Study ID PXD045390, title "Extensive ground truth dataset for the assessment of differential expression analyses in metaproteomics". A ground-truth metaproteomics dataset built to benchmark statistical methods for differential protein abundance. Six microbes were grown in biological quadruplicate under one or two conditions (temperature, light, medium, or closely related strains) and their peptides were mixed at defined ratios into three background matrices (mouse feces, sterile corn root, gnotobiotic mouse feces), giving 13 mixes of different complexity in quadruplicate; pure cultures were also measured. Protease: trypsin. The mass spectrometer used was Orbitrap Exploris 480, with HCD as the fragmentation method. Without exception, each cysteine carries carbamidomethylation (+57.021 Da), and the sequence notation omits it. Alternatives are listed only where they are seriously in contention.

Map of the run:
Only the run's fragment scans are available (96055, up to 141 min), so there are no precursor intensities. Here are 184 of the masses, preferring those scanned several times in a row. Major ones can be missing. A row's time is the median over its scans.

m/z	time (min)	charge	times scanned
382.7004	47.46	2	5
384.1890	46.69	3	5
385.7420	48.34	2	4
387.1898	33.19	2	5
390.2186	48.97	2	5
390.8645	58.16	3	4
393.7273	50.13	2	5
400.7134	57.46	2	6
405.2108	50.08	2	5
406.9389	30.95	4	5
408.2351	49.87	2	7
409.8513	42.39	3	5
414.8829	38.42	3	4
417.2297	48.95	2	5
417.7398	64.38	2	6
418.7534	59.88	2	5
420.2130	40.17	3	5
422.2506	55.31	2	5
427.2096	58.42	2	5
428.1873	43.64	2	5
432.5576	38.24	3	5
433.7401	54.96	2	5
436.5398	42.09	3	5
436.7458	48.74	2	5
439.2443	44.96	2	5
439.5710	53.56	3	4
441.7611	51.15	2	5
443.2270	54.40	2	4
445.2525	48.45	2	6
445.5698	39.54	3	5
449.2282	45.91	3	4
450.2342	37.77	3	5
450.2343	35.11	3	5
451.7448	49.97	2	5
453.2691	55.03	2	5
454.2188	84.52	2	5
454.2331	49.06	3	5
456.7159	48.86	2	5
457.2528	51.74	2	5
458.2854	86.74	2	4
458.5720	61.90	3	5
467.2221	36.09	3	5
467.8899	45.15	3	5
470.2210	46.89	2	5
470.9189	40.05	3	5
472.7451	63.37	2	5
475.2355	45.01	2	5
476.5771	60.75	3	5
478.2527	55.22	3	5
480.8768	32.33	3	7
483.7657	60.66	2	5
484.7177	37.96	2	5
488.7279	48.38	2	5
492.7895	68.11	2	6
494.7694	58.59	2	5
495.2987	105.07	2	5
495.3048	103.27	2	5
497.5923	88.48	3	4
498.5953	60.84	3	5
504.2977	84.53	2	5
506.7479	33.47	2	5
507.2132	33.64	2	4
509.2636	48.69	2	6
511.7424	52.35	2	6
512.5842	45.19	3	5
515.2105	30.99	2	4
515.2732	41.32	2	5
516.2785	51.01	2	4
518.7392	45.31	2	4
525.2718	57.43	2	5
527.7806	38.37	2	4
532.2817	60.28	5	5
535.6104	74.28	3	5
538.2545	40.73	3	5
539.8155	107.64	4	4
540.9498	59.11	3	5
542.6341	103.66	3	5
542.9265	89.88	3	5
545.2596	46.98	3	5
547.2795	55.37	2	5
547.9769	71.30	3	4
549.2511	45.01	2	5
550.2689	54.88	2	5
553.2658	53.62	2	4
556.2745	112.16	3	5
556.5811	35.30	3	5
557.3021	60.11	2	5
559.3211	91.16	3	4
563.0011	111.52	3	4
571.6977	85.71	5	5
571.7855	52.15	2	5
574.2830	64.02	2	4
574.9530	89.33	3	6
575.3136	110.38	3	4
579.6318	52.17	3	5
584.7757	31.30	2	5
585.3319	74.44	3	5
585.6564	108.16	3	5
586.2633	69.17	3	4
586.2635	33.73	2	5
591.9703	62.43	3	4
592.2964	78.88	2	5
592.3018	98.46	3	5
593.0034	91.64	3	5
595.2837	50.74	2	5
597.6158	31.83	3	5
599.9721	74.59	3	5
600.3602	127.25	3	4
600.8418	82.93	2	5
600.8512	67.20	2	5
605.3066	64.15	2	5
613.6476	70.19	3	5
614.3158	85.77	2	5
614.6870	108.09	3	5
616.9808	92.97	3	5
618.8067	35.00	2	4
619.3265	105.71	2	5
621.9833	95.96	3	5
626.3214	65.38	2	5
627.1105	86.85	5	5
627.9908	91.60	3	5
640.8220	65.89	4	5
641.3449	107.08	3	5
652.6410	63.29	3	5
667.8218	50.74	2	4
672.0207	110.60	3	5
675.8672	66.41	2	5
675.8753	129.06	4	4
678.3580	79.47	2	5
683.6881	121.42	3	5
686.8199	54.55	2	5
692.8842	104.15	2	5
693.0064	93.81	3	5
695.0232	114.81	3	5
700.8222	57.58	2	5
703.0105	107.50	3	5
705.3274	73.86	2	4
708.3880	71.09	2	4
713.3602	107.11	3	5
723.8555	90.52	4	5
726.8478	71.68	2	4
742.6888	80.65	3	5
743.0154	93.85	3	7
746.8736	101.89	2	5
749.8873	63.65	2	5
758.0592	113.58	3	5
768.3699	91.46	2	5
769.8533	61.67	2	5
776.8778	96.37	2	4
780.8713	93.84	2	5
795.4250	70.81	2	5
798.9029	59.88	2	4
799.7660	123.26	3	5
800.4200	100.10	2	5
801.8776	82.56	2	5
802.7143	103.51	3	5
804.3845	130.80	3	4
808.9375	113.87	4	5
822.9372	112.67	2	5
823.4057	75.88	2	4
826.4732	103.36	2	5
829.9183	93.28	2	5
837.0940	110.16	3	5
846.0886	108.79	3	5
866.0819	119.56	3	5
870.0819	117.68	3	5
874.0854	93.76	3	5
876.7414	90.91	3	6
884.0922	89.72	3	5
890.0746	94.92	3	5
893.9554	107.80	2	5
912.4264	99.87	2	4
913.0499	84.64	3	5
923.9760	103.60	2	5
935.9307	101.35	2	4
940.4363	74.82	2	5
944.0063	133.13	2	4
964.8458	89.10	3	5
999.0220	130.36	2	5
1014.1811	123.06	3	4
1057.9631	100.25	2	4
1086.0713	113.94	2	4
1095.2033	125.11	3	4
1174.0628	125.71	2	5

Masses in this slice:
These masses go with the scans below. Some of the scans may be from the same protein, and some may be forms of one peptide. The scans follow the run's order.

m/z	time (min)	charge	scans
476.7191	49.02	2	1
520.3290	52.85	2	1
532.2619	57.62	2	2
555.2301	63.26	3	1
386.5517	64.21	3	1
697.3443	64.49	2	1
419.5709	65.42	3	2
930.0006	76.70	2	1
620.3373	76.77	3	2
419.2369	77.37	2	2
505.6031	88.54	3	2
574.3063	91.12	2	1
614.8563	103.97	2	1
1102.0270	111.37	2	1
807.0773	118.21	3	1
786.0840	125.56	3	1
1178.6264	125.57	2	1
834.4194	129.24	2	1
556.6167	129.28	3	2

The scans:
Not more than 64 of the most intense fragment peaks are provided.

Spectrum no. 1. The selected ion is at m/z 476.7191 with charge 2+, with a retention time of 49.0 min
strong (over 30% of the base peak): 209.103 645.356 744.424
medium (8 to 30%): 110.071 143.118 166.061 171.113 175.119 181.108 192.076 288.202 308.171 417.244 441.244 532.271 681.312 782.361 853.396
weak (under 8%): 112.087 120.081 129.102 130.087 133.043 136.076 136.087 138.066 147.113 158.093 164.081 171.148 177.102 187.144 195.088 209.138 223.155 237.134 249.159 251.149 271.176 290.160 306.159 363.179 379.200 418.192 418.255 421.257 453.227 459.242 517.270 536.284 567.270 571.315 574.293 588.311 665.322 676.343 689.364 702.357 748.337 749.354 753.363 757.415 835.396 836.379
Marked peaks: 175.119: y1+, 288.202: y2+, 517.270: y5+, 588.311: y6+, 748.337: y7+, 158.093: y1-NH3+, 271.176: y2-NH3+, 177.102: a2+, 112.087: R-NH3 immonium, 120.081: F immonium, 133.043: C(cam) immonium
Top hit: GFCAGGDIR
How sure: 85%
Probable second peptide in the scan: AHVLDELR, charge 2, m/z 476.77; its peaks: 209.103: b2+, 308.171: b3+, 417.244: y3+, 421.257: b4+, 532.271: y4+, 536.284: b5+, 645.356: y5+, 665.322: b6+, 744.424: y6+

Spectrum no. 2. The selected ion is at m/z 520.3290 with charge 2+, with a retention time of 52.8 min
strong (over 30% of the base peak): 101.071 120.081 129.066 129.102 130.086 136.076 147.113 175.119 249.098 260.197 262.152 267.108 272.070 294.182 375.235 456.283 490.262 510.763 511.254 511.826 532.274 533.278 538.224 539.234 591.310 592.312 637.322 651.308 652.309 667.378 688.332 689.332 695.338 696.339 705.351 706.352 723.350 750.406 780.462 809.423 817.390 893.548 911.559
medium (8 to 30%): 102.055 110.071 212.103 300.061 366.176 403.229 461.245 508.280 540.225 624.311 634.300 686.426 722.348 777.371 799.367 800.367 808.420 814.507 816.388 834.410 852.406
Marked peaks: 147.113: y1+, 260.197: y2+, 814.507: y7+, 911.559: y8+, 456.283: y8++, 667.378: b6+, 780.462: b7+, 893.548: b8+, 129.102: y1-H2O+, 130.086: y1-NH3+, 101.071: Q immonium, 102.055: E immonium
Top hit: KPQELAILK
How sure: 98%
Probable second peptide in the scan: EHVGDLAQNTDLSR, charge 3, m/z 518.92; its peaks: 175.119: y1+, 262.152: y2+, 267.108: b2+, 366.176: b3+, 375.235: y3+, 490.262: y4+, 538.224: b5+, 591.310: y5+, 651.308: b6+, 705.351: y6+, 722.348: b7+

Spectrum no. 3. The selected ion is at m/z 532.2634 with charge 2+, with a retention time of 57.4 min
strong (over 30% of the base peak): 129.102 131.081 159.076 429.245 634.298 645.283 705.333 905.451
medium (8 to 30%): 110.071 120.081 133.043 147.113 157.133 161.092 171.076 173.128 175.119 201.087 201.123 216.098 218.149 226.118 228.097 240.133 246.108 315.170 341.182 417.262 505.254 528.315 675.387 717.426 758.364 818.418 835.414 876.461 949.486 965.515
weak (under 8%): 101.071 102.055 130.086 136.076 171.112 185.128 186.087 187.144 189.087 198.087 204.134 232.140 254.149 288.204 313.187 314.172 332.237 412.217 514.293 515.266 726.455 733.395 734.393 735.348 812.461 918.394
Marked peaks: 175.119: y1+, 232.140: y2+, 505.254: y4+, 634.298: y5+, 705.333: y6+, 818.418: y7+, 905.451: y8+, 159.076: b2+, 246.108: b3+, 228.097: b3-H2O+, 341.182: b4-H2O+, 412.217: b5-H2O+, 131.081: a2+, 157.133: internal LA-CO, 171.112: internal LG, 173.128: internal SL-CO, 185.128: internal LA, 201.087: internal AE, 201.123: internal SL, 314.172: internal LAE, 102.055: E immonium, 133.043: C(cam) immonium
Top hit: SASLAECLGR
How sure: 99%

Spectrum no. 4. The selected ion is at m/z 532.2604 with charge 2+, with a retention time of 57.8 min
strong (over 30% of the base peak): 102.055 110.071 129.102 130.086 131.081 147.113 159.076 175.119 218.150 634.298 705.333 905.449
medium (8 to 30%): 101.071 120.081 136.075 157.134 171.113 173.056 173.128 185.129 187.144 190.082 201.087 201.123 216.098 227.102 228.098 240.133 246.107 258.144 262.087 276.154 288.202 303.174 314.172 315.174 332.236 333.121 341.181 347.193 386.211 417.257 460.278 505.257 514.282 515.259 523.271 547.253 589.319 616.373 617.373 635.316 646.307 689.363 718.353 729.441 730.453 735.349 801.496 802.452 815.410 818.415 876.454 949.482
Same precursor as scan 3 and at about the same time. Shared peaks include scan 3's b2+, b3+, y1+, y4+, y5+, y6+, y7+ and y8+.
Marked peaks: 175.119: y1+, 505.257: y4+, 634.298: y5+, 705.333: y6+, 818.415: y7+, 905.449: y8+, 159.076: b2+, 246.107: b3+, 228.098: b3-H2O+, 341.181: b4-H2O+, 131.081: a2+, 314.172: internal LAE, 102.055: E immonium
Top hit: SASLAECLGR
How sure: 90%
Probable second peptide in the scan: QM[Oxidation]LHEIGREPTPEELAEK, charge 4, m/z 531.52; its peaks: 147.113: y1+, 276.154: y2+, 347.193: y3+, 460.278: y4+, 589.319: y5+, 815.410: y7+

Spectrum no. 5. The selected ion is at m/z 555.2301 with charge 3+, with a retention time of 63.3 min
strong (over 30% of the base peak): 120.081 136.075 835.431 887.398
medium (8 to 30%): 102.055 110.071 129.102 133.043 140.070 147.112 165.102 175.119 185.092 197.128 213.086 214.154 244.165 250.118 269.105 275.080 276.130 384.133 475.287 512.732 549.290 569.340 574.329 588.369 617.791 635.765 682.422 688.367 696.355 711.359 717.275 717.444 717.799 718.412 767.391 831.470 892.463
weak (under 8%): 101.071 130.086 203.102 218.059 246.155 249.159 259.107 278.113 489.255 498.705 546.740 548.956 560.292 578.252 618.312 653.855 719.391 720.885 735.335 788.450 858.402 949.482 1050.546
Marked peaks: 175.119: y1+, 489.255: y3+, 560.292: y4+, 887.398: y7+, 512.732: y8++, 578.252: y9++, 635.765: y10++, 213.086: b2-H2O+, 102.055: a1+, 203.102: a2+, 384.133: internal DMH, 101.071: Q immonium, 110.071: H immonium, 136.075: Y immonium
Top hit: ETYDMHPDDAWQR
How sure: 99%
Probable second peptide in the scan: QLDAGKDFAELAKEK, charge 3, m/z 554.96; its peaks: 147.112: y1+, 475.287: y4+, 588.369: y5+, 788.450: y7+, 1050.546: y9+

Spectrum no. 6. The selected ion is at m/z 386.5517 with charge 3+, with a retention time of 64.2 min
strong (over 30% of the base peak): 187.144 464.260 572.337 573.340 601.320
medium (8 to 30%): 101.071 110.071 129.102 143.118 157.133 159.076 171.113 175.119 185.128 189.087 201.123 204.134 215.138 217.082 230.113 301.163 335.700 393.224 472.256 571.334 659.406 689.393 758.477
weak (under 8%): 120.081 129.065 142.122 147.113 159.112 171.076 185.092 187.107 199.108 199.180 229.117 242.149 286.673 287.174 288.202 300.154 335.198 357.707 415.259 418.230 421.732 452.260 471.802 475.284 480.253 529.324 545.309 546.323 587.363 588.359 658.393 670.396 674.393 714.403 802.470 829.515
Marked peaks: 175.119: y1+, 393.224: y3+, 464.260: y4+, 601.320: y5+, 301.163: y5++, 714.403: y6+, 357.707: y6++, 421.732: y8++, 472.256: y9++, 215.138: b2+, 187.144: a2+, 230.113: internal TGA, 242.149: internal GAL, 110.071: H immonium, 120.081: F immonium
Top hit: TITGALHAFAR
How sure: 99%
Probable second peptide in the scan: TDLAVLKVDGK, charge 3, m/z 386.90; its peaks: 147.113: y1+, 204.134: y2+, 217.082: b2+, 418.230: y4+, 546.323: y5+, 659.406: y6+, 758.477: y7+, 829.515: y8+

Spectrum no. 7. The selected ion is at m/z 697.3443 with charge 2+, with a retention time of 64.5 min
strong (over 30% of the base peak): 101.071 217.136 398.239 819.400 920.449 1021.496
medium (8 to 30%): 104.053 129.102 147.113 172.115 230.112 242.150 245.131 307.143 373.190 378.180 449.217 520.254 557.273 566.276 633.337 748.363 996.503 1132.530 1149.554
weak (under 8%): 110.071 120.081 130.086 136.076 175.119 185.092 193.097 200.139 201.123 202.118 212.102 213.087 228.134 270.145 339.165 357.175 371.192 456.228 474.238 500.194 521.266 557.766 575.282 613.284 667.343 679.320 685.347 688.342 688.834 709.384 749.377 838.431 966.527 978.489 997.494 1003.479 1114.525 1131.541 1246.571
Marked peaks: 147.113: y1+, 307.143: y2+, 378.180: y3+, 449.217: y4+, 520.254: y5+, 633.337: y6+, 748.363: y7+, 819.400: y8+, 920.449: y9+, 1021.496: y10+, 1149.554: y11+, 245.131: b2+, 373.190: b3+, 474.238: b4+, 575.282: b5+, 129.102: y1-H2O+, 130.086: y1-NH3+, 1003.479: y10-H2O+, 1131.541: y11-H2O+, 1132.530: y11-NH3+, 566.276: y11-H2O++, 456.228: b4-H2O+, 557.273: b5-H2O+, 217.136: a2+, 688.342: prec-H2O++, 688.834: prec-NH3++, 202.118: internal QT-CO, 212.102: internal QT-H2O, 230.112: internal QT, 242.150: internal IQ, 371.192: internal ADLA, 101.071: Q immonium, 104.053: M immonium
Top hit: MIQTTADLAAACK
How sure: 99%

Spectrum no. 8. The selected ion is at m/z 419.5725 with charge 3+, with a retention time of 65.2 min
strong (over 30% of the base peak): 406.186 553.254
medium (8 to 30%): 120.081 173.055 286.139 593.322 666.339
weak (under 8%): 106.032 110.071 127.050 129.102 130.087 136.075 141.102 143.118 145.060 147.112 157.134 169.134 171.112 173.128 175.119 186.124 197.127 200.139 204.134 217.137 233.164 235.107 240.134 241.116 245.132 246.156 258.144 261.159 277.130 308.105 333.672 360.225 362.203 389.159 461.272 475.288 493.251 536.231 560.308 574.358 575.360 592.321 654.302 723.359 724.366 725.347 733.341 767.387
Marked peaks: none
Top hit: no peptide assigned
Several fragments fit a peptide of similar m/z: DGLFCAR, charge 2, m/z 419.70; its peaks: 173.055: b2+, 175.119: y1+, 246.156: y2+, 286.139: b3+, 406.186: y3+, 553.254: y4+, 666.339: y5+, 723.359: y6+

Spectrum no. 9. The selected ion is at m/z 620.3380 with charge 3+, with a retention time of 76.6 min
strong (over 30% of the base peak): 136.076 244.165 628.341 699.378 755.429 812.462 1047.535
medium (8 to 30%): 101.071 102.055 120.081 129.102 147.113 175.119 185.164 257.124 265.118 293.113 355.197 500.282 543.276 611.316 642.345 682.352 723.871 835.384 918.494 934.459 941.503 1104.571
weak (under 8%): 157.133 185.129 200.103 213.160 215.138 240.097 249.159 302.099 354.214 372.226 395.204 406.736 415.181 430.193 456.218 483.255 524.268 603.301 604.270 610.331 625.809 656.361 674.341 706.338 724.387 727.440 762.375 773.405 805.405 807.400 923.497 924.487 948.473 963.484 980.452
Marked peaks: 147.113: y1+, 244.165: y2+, 372.226: y3+, 500.282: y4+, 628.341: y5+, 699.378: y6+, 812.462: y7+, 406.736: y7++, 941.503: y8+, 1104.571: y9+, 213.160: b2+, 642.345: b6+, 755.429: b7+, 918.494: b8+, 1047.535: b9+, 524.268: b9++, 129.102: y1-H2O+, 354.214: y3-H2O+, 355.197: y3-NH3+, 483.255: y4-NH3+, 611.316: y5-NH3+, 682.352: y6-NH3+, 923.497: y8-H2O+, 185.164: a2+, 727.440: a7+, 157.133: internal AI-CO, 185.129: internal AI, 200.103: internal AQ, 257.124: internal QQ, 265.118: internal YE-CO, 293.113: internal YE, 302.099: internal DDA, 415.181: internal DDAI, 430.193: internal KDDA, 456.218: internal AQQQ, 101.071: Q immonium, 102.055: E immonium, 136.076: Y immonium
Top hit: VLKDDAIYEIAQQQPK
How sure: 99%

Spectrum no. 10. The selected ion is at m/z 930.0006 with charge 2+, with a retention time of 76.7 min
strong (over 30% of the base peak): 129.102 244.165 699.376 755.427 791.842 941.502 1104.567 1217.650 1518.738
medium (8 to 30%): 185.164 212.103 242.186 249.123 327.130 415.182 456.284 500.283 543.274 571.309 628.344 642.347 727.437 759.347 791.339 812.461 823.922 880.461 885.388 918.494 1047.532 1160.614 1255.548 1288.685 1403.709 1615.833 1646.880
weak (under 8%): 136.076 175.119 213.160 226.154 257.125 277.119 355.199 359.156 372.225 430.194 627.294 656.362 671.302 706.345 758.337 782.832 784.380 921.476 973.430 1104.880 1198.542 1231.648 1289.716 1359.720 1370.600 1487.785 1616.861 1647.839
The same neutral mass as scan 9, at another charge and at about the same time. Shared peaks include scan 9's y2+, y3+, y4+, y5+, y6+, y7+, y8+ and y9+.
Marked peaks: 244.165: y2+, 372.225: y3+, 500.283: y4+, 628.344: y5+, 699.376: y6+, 812.461: y7+, 941.502: y8+, 1104.567: y9+, 1217.650: y10+, 1288.685: y11+, 1403.709: y12+, 1518.738: y13+, 823.922: y14++, 880.461: y15++, 213.160: b2+, 456.284: b4+, 571.309: b5+, 642.347: b6+, 755.427: b7+, 918.494: b8+, 1047.532: b9+, 1160.614: b10+, 1231.648: b11+, 1359.720: b12+, 1487.785: b13+, 1615.833: b14+, 129.102: y1-H2O+, 226.154: y2-H2O+, 355.199: y3-NH3+, 185.164: a2+, 727.437: a7+, 921.476: prec-NH3++, 242.186: internal LK, 257.125: internal QQ, 359.156: internal KDD, 415.182: internal DDAI, 430.194: internal KDDA, 136.076: Y immonium
Top hit: VLKDDAIYEIAQQQPK
How sure: 99%

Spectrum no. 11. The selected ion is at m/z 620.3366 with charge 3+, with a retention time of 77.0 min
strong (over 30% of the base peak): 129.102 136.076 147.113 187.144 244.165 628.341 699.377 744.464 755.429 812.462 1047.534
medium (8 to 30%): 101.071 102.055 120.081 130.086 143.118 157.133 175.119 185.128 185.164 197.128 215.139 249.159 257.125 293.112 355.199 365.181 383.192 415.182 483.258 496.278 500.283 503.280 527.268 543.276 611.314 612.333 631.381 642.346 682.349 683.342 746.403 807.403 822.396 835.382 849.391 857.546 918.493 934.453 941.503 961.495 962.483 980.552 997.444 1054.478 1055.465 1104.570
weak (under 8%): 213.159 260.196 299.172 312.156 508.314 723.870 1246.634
Same neutral mass as scan 10, at another charge and at about the same time. The peaks in common include scan 10's b9+, y2+, y4+, y5+, y6+, y7+, y8+ and y9+.
Marked peaks: 147.113: y1+, 244.165: y2+, 500.283: y4+, 628.341: y5+, 699.377: y6+, 812.462: y7+, 941.503: y8+, 1104.570: y9+, 213.159: b2+, 642.346: b6+, 755.429: b7+, 918.493: b8+, 1047.534: b9+, 129.102: y1-H2O+, 130.086: y1-NH3+, 355.199: y3-NH3+, 483.258: y4-NH3+, 611.314: y5-NH3+, 682.349: y6-NH3+, 185.164: a2+, 157.133: internal AI-CO, 185.128: internal AI, 257.125: internal QQ, 293.112: internal YE, 415.182: internal DDAI, 101.071: Q immonium, 102.055: E immonium, 136.076: Y immonium
Top hit: VLKDDAIYEIAQQQPK
How sure: 99%

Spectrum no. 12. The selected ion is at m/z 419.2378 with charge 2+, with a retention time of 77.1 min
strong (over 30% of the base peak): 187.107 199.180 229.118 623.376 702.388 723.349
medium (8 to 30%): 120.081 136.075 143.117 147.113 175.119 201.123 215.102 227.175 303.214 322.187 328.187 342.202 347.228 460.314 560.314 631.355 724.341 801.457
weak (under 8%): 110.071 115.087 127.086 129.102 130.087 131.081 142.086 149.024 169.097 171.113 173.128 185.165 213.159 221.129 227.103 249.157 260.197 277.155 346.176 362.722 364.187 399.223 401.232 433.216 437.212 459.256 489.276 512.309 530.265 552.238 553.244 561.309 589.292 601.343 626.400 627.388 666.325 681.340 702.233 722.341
Marked peaks: 147.113: y1+, 260.197: y2+, 347.228: y3+, 460.314: y4+, 623.376: y5+, 215.102: b2+, 129.102: y1-H2O+, 130.087: y1-NH3+, 187.107: a2+, 346.176: internal YLS-H2O, 364.187: internal YLS, 136.075: Y immonium
Top hit: DVYLSLK
How sure: 50%
Lower-ranked matches: DVYISLK 50%
These differ only by I and L, which have the same mass.
Probable second peptide in the scan: LLDLVAAAADKR, charge 3, m/z 419.25; its peaks: 175.119: y1+, 227.175: b2+, 303.214: y2+, 342.202: b3+, 489.276: y4+, 560.314: y5+, 631.355: y6+, 702.388: y7+, 801.457: y8+

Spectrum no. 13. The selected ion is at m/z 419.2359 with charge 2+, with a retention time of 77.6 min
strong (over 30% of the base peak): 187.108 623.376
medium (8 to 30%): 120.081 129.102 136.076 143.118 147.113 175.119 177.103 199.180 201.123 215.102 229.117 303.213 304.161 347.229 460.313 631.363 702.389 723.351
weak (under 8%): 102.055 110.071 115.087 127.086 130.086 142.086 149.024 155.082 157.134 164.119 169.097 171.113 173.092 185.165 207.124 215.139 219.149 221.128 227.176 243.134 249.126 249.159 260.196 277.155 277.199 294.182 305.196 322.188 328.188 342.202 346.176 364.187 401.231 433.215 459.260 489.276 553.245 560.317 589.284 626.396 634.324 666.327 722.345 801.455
Marked peaks: 147.113: y1+, 260.196: y2+, 347.229: y3+, 460.313: y4+, 623.376: y5+, 215.102: b2+, 129.102: y1-H2O+, 130.086: y1-NH3+, 187.108: a2+, 201.123: internal LS, 249.159: internal YL-CO, 277.155: internal YL, 346.176: internal YLS-H2O, 364.187: internal YLS, 136.076: Y immonium
Top hit: DVYLSLK
How sure: 45%
Lower-ranked matches: DVYISLK 45%
These differ only by I and L, which have the same mass.
Probable second peptide in the scan: LLDLVAAAADKR, charge 3, m/z 419.25; its peaks: 175.119: y1+, 227.176: b2+, 303.213: y2+, 342.202: b3+, 489.276: y4+, 560.317: y5+, 702.389: y7+, 801.455: y8+

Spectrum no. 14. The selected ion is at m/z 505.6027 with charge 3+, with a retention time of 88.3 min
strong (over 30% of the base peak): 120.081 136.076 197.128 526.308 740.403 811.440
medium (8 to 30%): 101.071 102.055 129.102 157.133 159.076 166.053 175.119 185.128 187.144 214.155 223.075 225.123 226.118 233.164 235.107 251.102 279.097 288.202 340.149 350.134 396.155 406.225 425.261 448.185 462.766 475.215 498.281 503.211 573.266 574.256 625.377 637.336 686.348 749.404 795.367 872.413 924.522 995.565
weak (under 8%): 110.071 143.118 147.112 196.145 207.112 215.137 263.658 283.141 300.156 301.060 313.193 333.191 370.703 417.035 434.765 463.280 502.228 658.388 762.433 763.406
Marked peaks: 175.119: y1+, 288.202: y2+, 425.261: y3+, 526.308: y4+, 263.658: y4++, 625.377: y5+, 313.193: y5++, 740.403: y6+, 370.703: y6++, 811.440: y7+, 406.225: y7++, 924.522: y8+, 462.766: y8++, 995.565: y9+, 498.281: y9++, 637.336: y11++, 225.123: b2-NH3+, 340.149: b3-NH3+, 502.228: b4-H2O+, 503.211: b4-NH3+, 573.266: b5-H2O+, 574.256: b5-NH3+, 686.348: b6-H2O+, 872.413: b8-H2O+, 101.071: a1+, 214.155: a2+, 157.133: internal AL-CO, 185.128: internal AL, 207.112: internal YA-CO, 235.107: internal YA, 251.102: internal DY-CO, 279.097: internal DY, 300.156: internal LAD, 350.134: internal DYA, 110.071: H immonium, 136.076: Y immonium
Top hit: QLDYALADVTHLR
How sure: 99%

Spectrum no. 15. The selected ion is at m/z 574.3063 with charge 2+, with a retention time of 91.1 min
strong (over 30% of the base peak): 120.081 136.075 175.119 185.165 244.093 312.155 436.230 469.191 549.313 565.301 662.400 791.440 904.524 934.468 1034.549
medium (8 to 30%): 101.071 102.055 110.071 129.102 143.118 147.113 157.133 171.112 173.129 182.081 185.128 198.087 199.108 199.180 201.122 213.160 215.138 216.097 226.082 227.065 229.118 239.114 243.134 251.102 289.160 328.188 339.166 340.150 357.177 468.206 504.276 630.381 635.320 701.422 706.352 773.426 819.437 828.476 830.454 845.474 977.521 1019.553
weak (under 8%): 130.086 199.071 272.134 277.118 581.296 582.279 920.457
Marked peaks: 175.119: y1+, 289.160: y2+, 436.230: y3+, 549.313: y4+, 662.400: y5+, 791.440: y6+, 904.524: y7+, 1019.553: y8+, 244.093: b2+, 357.177: b3+, 272.134: y2-NH3+, 773.426: y6-H2O+, 226.082: b2-H2O+, 227.065: b2-NH3+, 339.166: b3-H2O+, 340.150: b3-NH3+, 468.206: b4-H2O+, 469.191: b4-NH3+, 581.296: b5-H2O+, 582.279: b5-NH3+, 101.071: a1+, 216.097: a2+, 565.301: prec-H2O++, 201.122: internal DI-CO, 215.138: internal IE-CO, 229.118: internal DI, 243.134: internal IE, 102.055: E immonium, 120.081: F immonium
Top hit: QDIEIIFNR
How sure: 99%
Probable second peptide in the scan: VLDLAMVTER, charge 2, m/z 573.81; its peaks: 213.160: b2+, 328.188: b3+, 504.276: y4+, 635.320: y5+, 706.352: y6+, 819.437: y7+, 934.468: y8+

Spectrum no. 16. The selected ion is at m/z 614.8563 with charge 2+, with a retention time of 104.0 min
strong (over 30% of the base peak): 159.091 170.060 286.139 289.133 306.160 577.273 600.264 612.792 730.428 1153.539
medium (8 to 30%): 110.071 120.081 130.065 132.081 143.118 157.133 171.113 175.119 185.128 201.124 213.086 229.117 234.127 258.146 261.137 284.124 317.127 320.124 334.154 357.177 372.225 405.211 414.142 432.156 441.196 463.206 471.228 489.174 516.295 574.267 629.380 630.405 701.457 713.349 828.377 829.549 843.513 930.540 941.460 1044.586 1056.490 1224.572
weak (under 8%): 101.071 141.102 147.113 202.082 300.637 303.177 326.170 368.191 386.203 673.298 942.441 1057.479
Marked peaks: 175.119: y1+, 516.295: y4+, 629.380: y5+, 730.428: y6+, 843.513: y7+, 930.540: y8+, 1044.586: y9+, 185.128: b2+, 386.203: b4+, 368.191: b4-H2O+, 157.133: a2+
Top hit: ALNSLTLPMIR
How sure: 99%
Probable second peptide in the scan: WFDGIAPDLDLHCQR, charge 3, m/z 614.96; its peaks: 303.177: y2+, 334.154: b2+, 463.206: y3+, 600.264: y4+, 713.349: y5+, 828.377: y6+, 941.460: y7+, 1056.490: y8+, 1153.539: y9+, 1224.572: y10+

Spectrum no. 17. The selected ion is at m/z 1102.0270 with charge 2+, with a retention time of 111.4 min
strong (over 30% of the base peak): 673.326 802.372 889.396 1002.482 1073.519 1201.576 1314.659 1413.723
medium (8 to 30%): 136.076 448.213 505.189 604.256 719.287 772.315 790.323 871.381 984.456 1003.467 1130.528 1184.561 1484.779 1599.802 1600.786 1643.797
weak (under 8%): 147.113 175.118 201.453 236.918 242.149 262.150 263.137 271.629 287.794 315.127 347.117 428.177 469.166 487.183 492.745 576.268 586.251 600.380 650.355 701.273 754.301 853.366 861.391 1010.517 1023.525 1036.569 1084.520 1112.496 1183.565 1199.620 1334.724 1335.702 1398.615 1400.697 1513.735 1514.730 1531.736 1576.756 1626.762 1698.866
Marked peaks: 175.118: y1+, 262.150: y2+, 448.213: y4+, 576.268: y5+, 673.326: y6+, 802.372: y7+, 1073.519: y10+, 1413.723: y13+, 1484.779: y14+, 1599.802: y15+, 1698.866: y16+, 505.189: b6+, 604.256: b7+, 719.287: b8+, 790.323: b9+, 889.396: b10+, 1002.482: b11+, 1130.528: b12+, 1201.576: b13+, 1314.659: b14+, 315.127: b4-H2O+, 487.183: b6-H2O+, 586.251: b7-H2O+, 701.273: b8-H2O+, 772.315: b9-H2O+, 871.381: b10-H2O+, 984.456: b11-H2O+, 1183.565: b13-H2O+, 1184.561: b13-NH3+, 861.391: a10+, 242.149: internal LQ, 347.117: internal SSGD
Top hit: ASSSGDVDAVLQALSEPQGESR
How sure: 99%

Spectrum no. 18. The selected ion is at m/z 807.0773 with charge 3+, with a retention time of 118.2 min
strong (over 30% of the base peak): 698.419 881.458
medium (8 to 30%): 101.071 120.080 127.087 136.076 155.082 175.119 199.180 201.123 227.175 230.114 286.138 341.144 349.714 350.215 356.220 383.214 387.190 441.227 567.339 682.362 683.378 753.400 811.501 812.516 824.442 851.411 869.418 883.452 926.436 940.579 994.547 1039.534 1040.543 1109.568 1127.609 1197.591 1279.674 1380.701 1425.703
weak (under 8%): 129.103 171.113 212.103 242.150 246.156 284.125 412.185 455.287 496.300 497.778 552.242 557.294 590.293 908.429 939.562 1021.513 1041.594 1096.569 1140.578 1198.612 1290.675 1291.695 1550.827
Marked peaks: 175.119: y1+, 246.156: y2+, 383.214: y3+, 496.300: y4+, 567.339: y5+, 682.362: y6+, 753.400: y7+, 824.442: y8+, 881.458: y9+, 994.547: y10+, 497.778: y10++, 1109.568: y11+, 1279.674: y13+, 1550.827: y16+, 155.082: b2+, 212.103: b3+, 341.144: b4+, 412.185: b5+, 869.418: b9+, 926.436: b10+, 1140.578: b12+, 1197.591: b13+, 1425.703: b15+, 552.242: b7-H2O+, 851.411: b9-H2O+, 908.429: b10-H2O+, 1021.513: b11-H2O+, 127.087: a2+, 171.113: internal LG, 230.114: internal AGT, 242.150: internal IGA, 284.125: internal PGE, 286.138: internal GLD, 387.190: internal TGLD
Top hit: GPGEAGTWLGLTGLDIGAADAIHAR
How sure: 90%
Probable second peptide in the scan: LLEVVEKAEDYSTQIPLELAR, charge 3, m/z 806.10; its peaks: 227.175: b2+, 356.220: b3+, 455.287: b4+, 698.419: y6+, 811.501: y7+, 939.562: y8+

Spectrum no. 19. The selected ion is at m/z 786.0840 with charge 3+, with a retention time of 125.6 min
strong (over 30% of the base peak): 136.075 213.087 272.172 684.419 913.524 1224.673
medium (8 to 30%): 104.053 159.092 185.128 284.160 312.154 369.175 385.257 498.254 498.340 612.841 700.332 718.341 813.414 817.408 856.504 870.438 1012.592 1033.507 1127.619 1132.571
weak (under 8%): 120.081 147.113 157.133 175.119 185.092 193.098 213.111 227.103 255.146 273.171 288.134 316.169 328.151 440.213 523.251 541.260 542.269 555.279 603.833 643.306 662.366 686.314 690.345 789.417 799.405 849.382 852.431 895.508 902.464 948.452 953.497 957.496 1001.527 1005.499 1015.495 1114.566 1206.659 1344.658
Marked peaks: 175.119: y1+, 272.172: y2+, 385.257: y3+, 498.340: y4+, 684.419: y5+, 856.504: y7+, 913.524: y8+, 1012.592: y9+, 1127.619: y10+, 1224.673: y11+, 612.841: y11++, 185.128: b2+, 316.169: b3+, 542.269: b5+, 643.306: b6+, 700.332: b7+, 813.414: b8+, 870.438: b9+, 1033.507: b10+, 1132.571: b11+, 1344.658: b13+, 255.146: y2-NH3+, 895.508: y8-H2O+, 1206.659: y11-H2O+, 603.833: y11-H2O++, 852.431: b9-H2O+, 1015.495: b10-H2O+, 1114.566: b11-H2O+, 157.133: a2+, 185.092: internal PD-CO, 213.087: internal PD, 227.103: internal PE, 288.134: internal TW, 312.154: internal VPD, 328.151: internal PET, 369.175: internal PDVG, 440.213: internal PDVGA, 498.254: internal PETGI, 541.260: internal PDVGAT, 555.279: internal PETGIG, 104.053: M immonium, 136.075: Y immonium, 159.092: W immonium
Top hit: LAMPETGIGYVPDVGATWLLPR
How sure: 99%

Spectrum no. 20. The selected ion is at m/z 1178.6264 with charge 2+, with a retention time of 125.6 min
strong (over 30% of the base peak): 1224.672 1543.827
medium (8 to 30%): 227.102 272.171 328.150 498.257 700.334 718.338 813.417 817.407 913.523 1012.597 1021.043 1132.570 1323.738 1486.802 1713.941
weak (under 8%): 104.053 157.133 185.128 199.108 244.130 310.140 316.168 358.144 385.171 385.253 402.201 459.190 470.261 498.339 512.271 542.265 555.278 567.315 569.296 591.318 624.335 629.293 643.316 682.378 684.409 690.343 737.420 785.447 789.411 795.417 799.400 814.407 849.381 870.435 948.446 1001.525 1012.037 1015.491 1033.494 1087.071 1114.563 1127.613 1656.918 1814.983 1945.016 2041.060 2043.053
The same neutral mass as scan 19, in a different charge state and at about the same time. Shared peaks include that scan's y2+, y3+, y4+, y5+, y8+, y9+, y10+ and y11+.
Marked peaks: 272.171: y2+, 385.253: y3+, 498.339: y4+, 684.409: y5+, 913.523: y8+, 1012.597: y9+, 1127.613: y10+, 1224.672: y11+, 1323.738: y12+, 1486.802: y13+, 1543.827: y14+, 1656.918: y15+, 1713.941: y16+, 1814.983: y17+, 2041.060: y19+, 1021.043: y19++, 185.128: b2+, 316.168: b3+, 542.265: b5+, 643.316: b6+, 700.334: b7+, 813.417: b8+, 870.435: b9+, 1033.494: b10+, 1132.570: b11+, 1012.037: y19-H2O++, 795.417: b8-H2O+, 1015.491: b10-H2O+, 1114.563: b11-H2O+, 157.133: a2+, 199.108: internal PE-CO, 227.102: internal PE, 310.140: internal PET-H2O, 328.150: internal PET, 358.144: internal MPE, 385.171: internal PETG, 459.190: internal MPET, 498.257: internal PETGI, 555.278: internal PETGIG, 104.053: M immonium
Top hit: LAMPETGIGYVPDVGATWLLPR
How sure: 99%

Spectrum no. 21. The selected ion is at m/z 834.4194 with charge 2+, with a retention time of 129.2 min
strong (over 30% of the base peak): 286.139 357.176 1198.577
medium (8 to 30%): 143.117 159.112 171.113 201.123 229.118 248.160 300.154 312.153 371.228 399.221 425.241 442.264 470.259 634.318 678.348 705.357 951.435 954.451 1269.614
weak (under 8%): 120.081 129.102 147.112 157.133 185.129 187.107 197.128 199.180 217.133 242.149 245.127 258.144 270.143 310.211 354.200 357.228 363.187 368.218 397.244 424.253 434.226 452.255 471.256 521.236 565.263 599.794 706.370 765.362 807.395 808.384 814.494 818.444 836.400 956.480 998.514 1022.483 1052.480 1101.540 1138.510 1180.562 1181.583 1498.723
Marked peaks: 147.112: y1+, 248.160: y2+, 363.187: y3+, 434.226: y4+, 565.263: y5+, 678.348: y6+, 807.395: y7+, 954.451: y8+, 1198.577: y10+, 599.794: y10++, 1269.614: y11+, 171.113: b2+, 286.139: b3+, 399.221: b4+, 470.259: b5+, 129.102: y1-H2O+, 1180.562: y10-H2O+, 143.117: a2+, 258.144: a3+, 371.228: a4+, 442.264: a5+, 157.133: internal LA-CO, 185.129: internal LA, 201.123: internal ID-CO, 217.133: internal PF-CO, 229.118: internal ID, 245.127: internal PF, 300.154: internal DLA, 521.236: internal PFFE, 634.318: internal PFFEL, 765.362: internal PFFELM, 120.081: F immonium
Top hit: GIDLAPFFELMADTK
How sure: 99%

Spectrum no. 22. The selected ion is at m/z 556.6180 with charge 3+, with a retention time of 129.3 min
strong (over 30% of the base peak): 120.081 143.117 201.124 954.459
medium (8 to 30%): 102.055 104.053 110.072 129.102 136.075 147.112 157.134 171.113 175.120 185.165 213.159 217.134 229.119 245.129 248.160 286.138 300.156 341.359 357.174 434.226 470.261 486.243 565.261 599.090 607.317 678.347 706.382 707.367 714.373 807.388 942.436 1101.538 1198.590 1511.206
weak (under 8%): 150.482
Same neutral mass as scan 21, at another charge and at about the same time. The peaks in common include that scan's y1+, y2+, y4+, y5+, y6+, y7+, y8+ and y10+.
Marked peaks: 147.112: y1+, 248.160: y2+, 434.226: y4+, 565.261: y5+, 678.347: y6+, 807.388: y7+, 954.459: y8+, 1101.538: y9+, 1198.590: y10+, 171.113: b2+, 286.138: b3+, 470.261: b5+, 714.373: b7+, 129.102: y1-H2O+, 143.117: a2+, 201.124: internal ID-CO, 217.134: internal PF-CO, 229.119: internal ID, 245.129: internal PF, 300.156: internal DLA, 102.055: E immonium, 104.053: M immonium, 120.081: F immonium
Top hit: GIDLAPFFELMADTK
How sure: 99%

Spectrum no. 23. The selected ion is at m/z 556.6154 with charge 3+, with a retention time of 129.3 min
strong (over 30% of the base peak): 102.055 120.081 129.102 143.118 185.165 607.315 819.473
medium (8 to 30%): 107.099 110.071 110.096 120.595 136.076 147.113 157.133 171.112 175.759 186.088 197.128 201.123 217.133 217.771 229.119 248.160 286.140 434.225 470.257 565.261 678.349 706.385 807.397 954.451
Same neutral mass as scan 21, in a different charge state and at about the same time. The peaks in common include scan 21's b5+, y1+, y2+, y4+, y5+, y6+, y7+ and y8+.
Marked peaks: 147.113: y1+, 248.160: y2+, 434.225: y4+, 565.261: y5+, 678.349: y6+, 807.397: y7+, 954.451: y8+, 171.112: b2+, 286.140: b3+, 470.257: b5+, 129.102: y1-H2O+, 143.118: a2+, 201.123: internal ID-CO, 229.119: internal ID, 102.055: E immonium, 120.081: F immonium
Top hit: GIDLAPFFELMADTK
How sure: 99%

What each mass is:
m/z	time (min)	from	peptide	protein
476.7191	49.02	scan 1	GFCAGGDIR	3-hydroxyisobutyryl-CoA hydrolase (Q1MLQ4)
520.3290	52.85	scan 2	KPQELAILK	rnd
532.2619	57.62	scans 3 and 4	SASLAECLGR	3-hydroxyisobutyryl-CoA hydrolase (Q1MLQ4)
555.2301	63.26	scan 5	ETYDMHPDDAWQR	rnd
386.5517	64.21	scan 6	TITGALHAFAR	3-hydroxyisobutyryl-CoA hydrolase (Q1MLQ4)
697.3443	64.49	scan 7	MIQTTADLAAACK	rnd
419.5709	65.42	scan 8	not assigned	-
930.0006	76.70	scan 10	VLKDDAIYEIAQQQPK	rnd
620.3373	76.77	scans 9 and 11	VLKDDAIYEIAQQQPK	rnd
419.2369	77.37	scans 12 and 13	DVYLSLK (I or L uncertain)	rnd
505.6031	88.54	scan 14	QLDYALADVTHLR	rnd
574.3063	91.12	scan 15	QDIEIIFNR	rnd
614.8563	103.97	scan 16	ALNSLTLPMIR	3-hydroxyisobutyryl-CoA hydrolase (Q1MLQ4)
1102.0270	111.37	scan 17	ASSSGDVDAVLQALSEPQGESR	3-hydroxyisobutyryl-CoA hydrolase (Q1MLQ4)
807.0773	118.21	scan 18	GPGEAGTWLGLTGLDIGAADAIHAR	3-hydroxyisobutyryl-CoA hydrolase (Q1MLQ4)
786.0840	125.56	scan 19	LAMPETGIGYVPDVGATWLLPR	3-hydroxyisobutyryl-CoA hydrolase (Q1MLQ4)
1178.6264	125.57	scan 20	LAMPETGIGYVPDVGATWLLPR	3-hydroxyisobutyryl-CoA hydrolase (Q1MLQ4)
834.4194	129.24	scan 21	GIDLAPFFELMADTK	rnd
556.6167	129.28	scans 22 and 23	GIDLAPFFELMADTK	rnd

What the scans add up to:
- Scans 1, 3, 4, 6, 16, 17, 18, 19 and 20: 7 peptides of 3-hydroxyisobutyryl-CoA hydrolase (RL0606, Q1MLQ4, Rhizobium johnstonii). These scans cover residues 28-49, 65-73, 137-183, 207-228 and 288-297 of its 354 residues.
- Scans 2, 5, 7, 9, 10, 11, 12, 13, 14, 15, 21, 22 and 23: 8 peptides of Ribonuclease D (rnd, Q1MIW2, Rhizobium johnstonii). These scans cover residues 1-13, 57-71, 81-89, 145-164, 187-199, 206-214 and 234-249 of its 381 residues.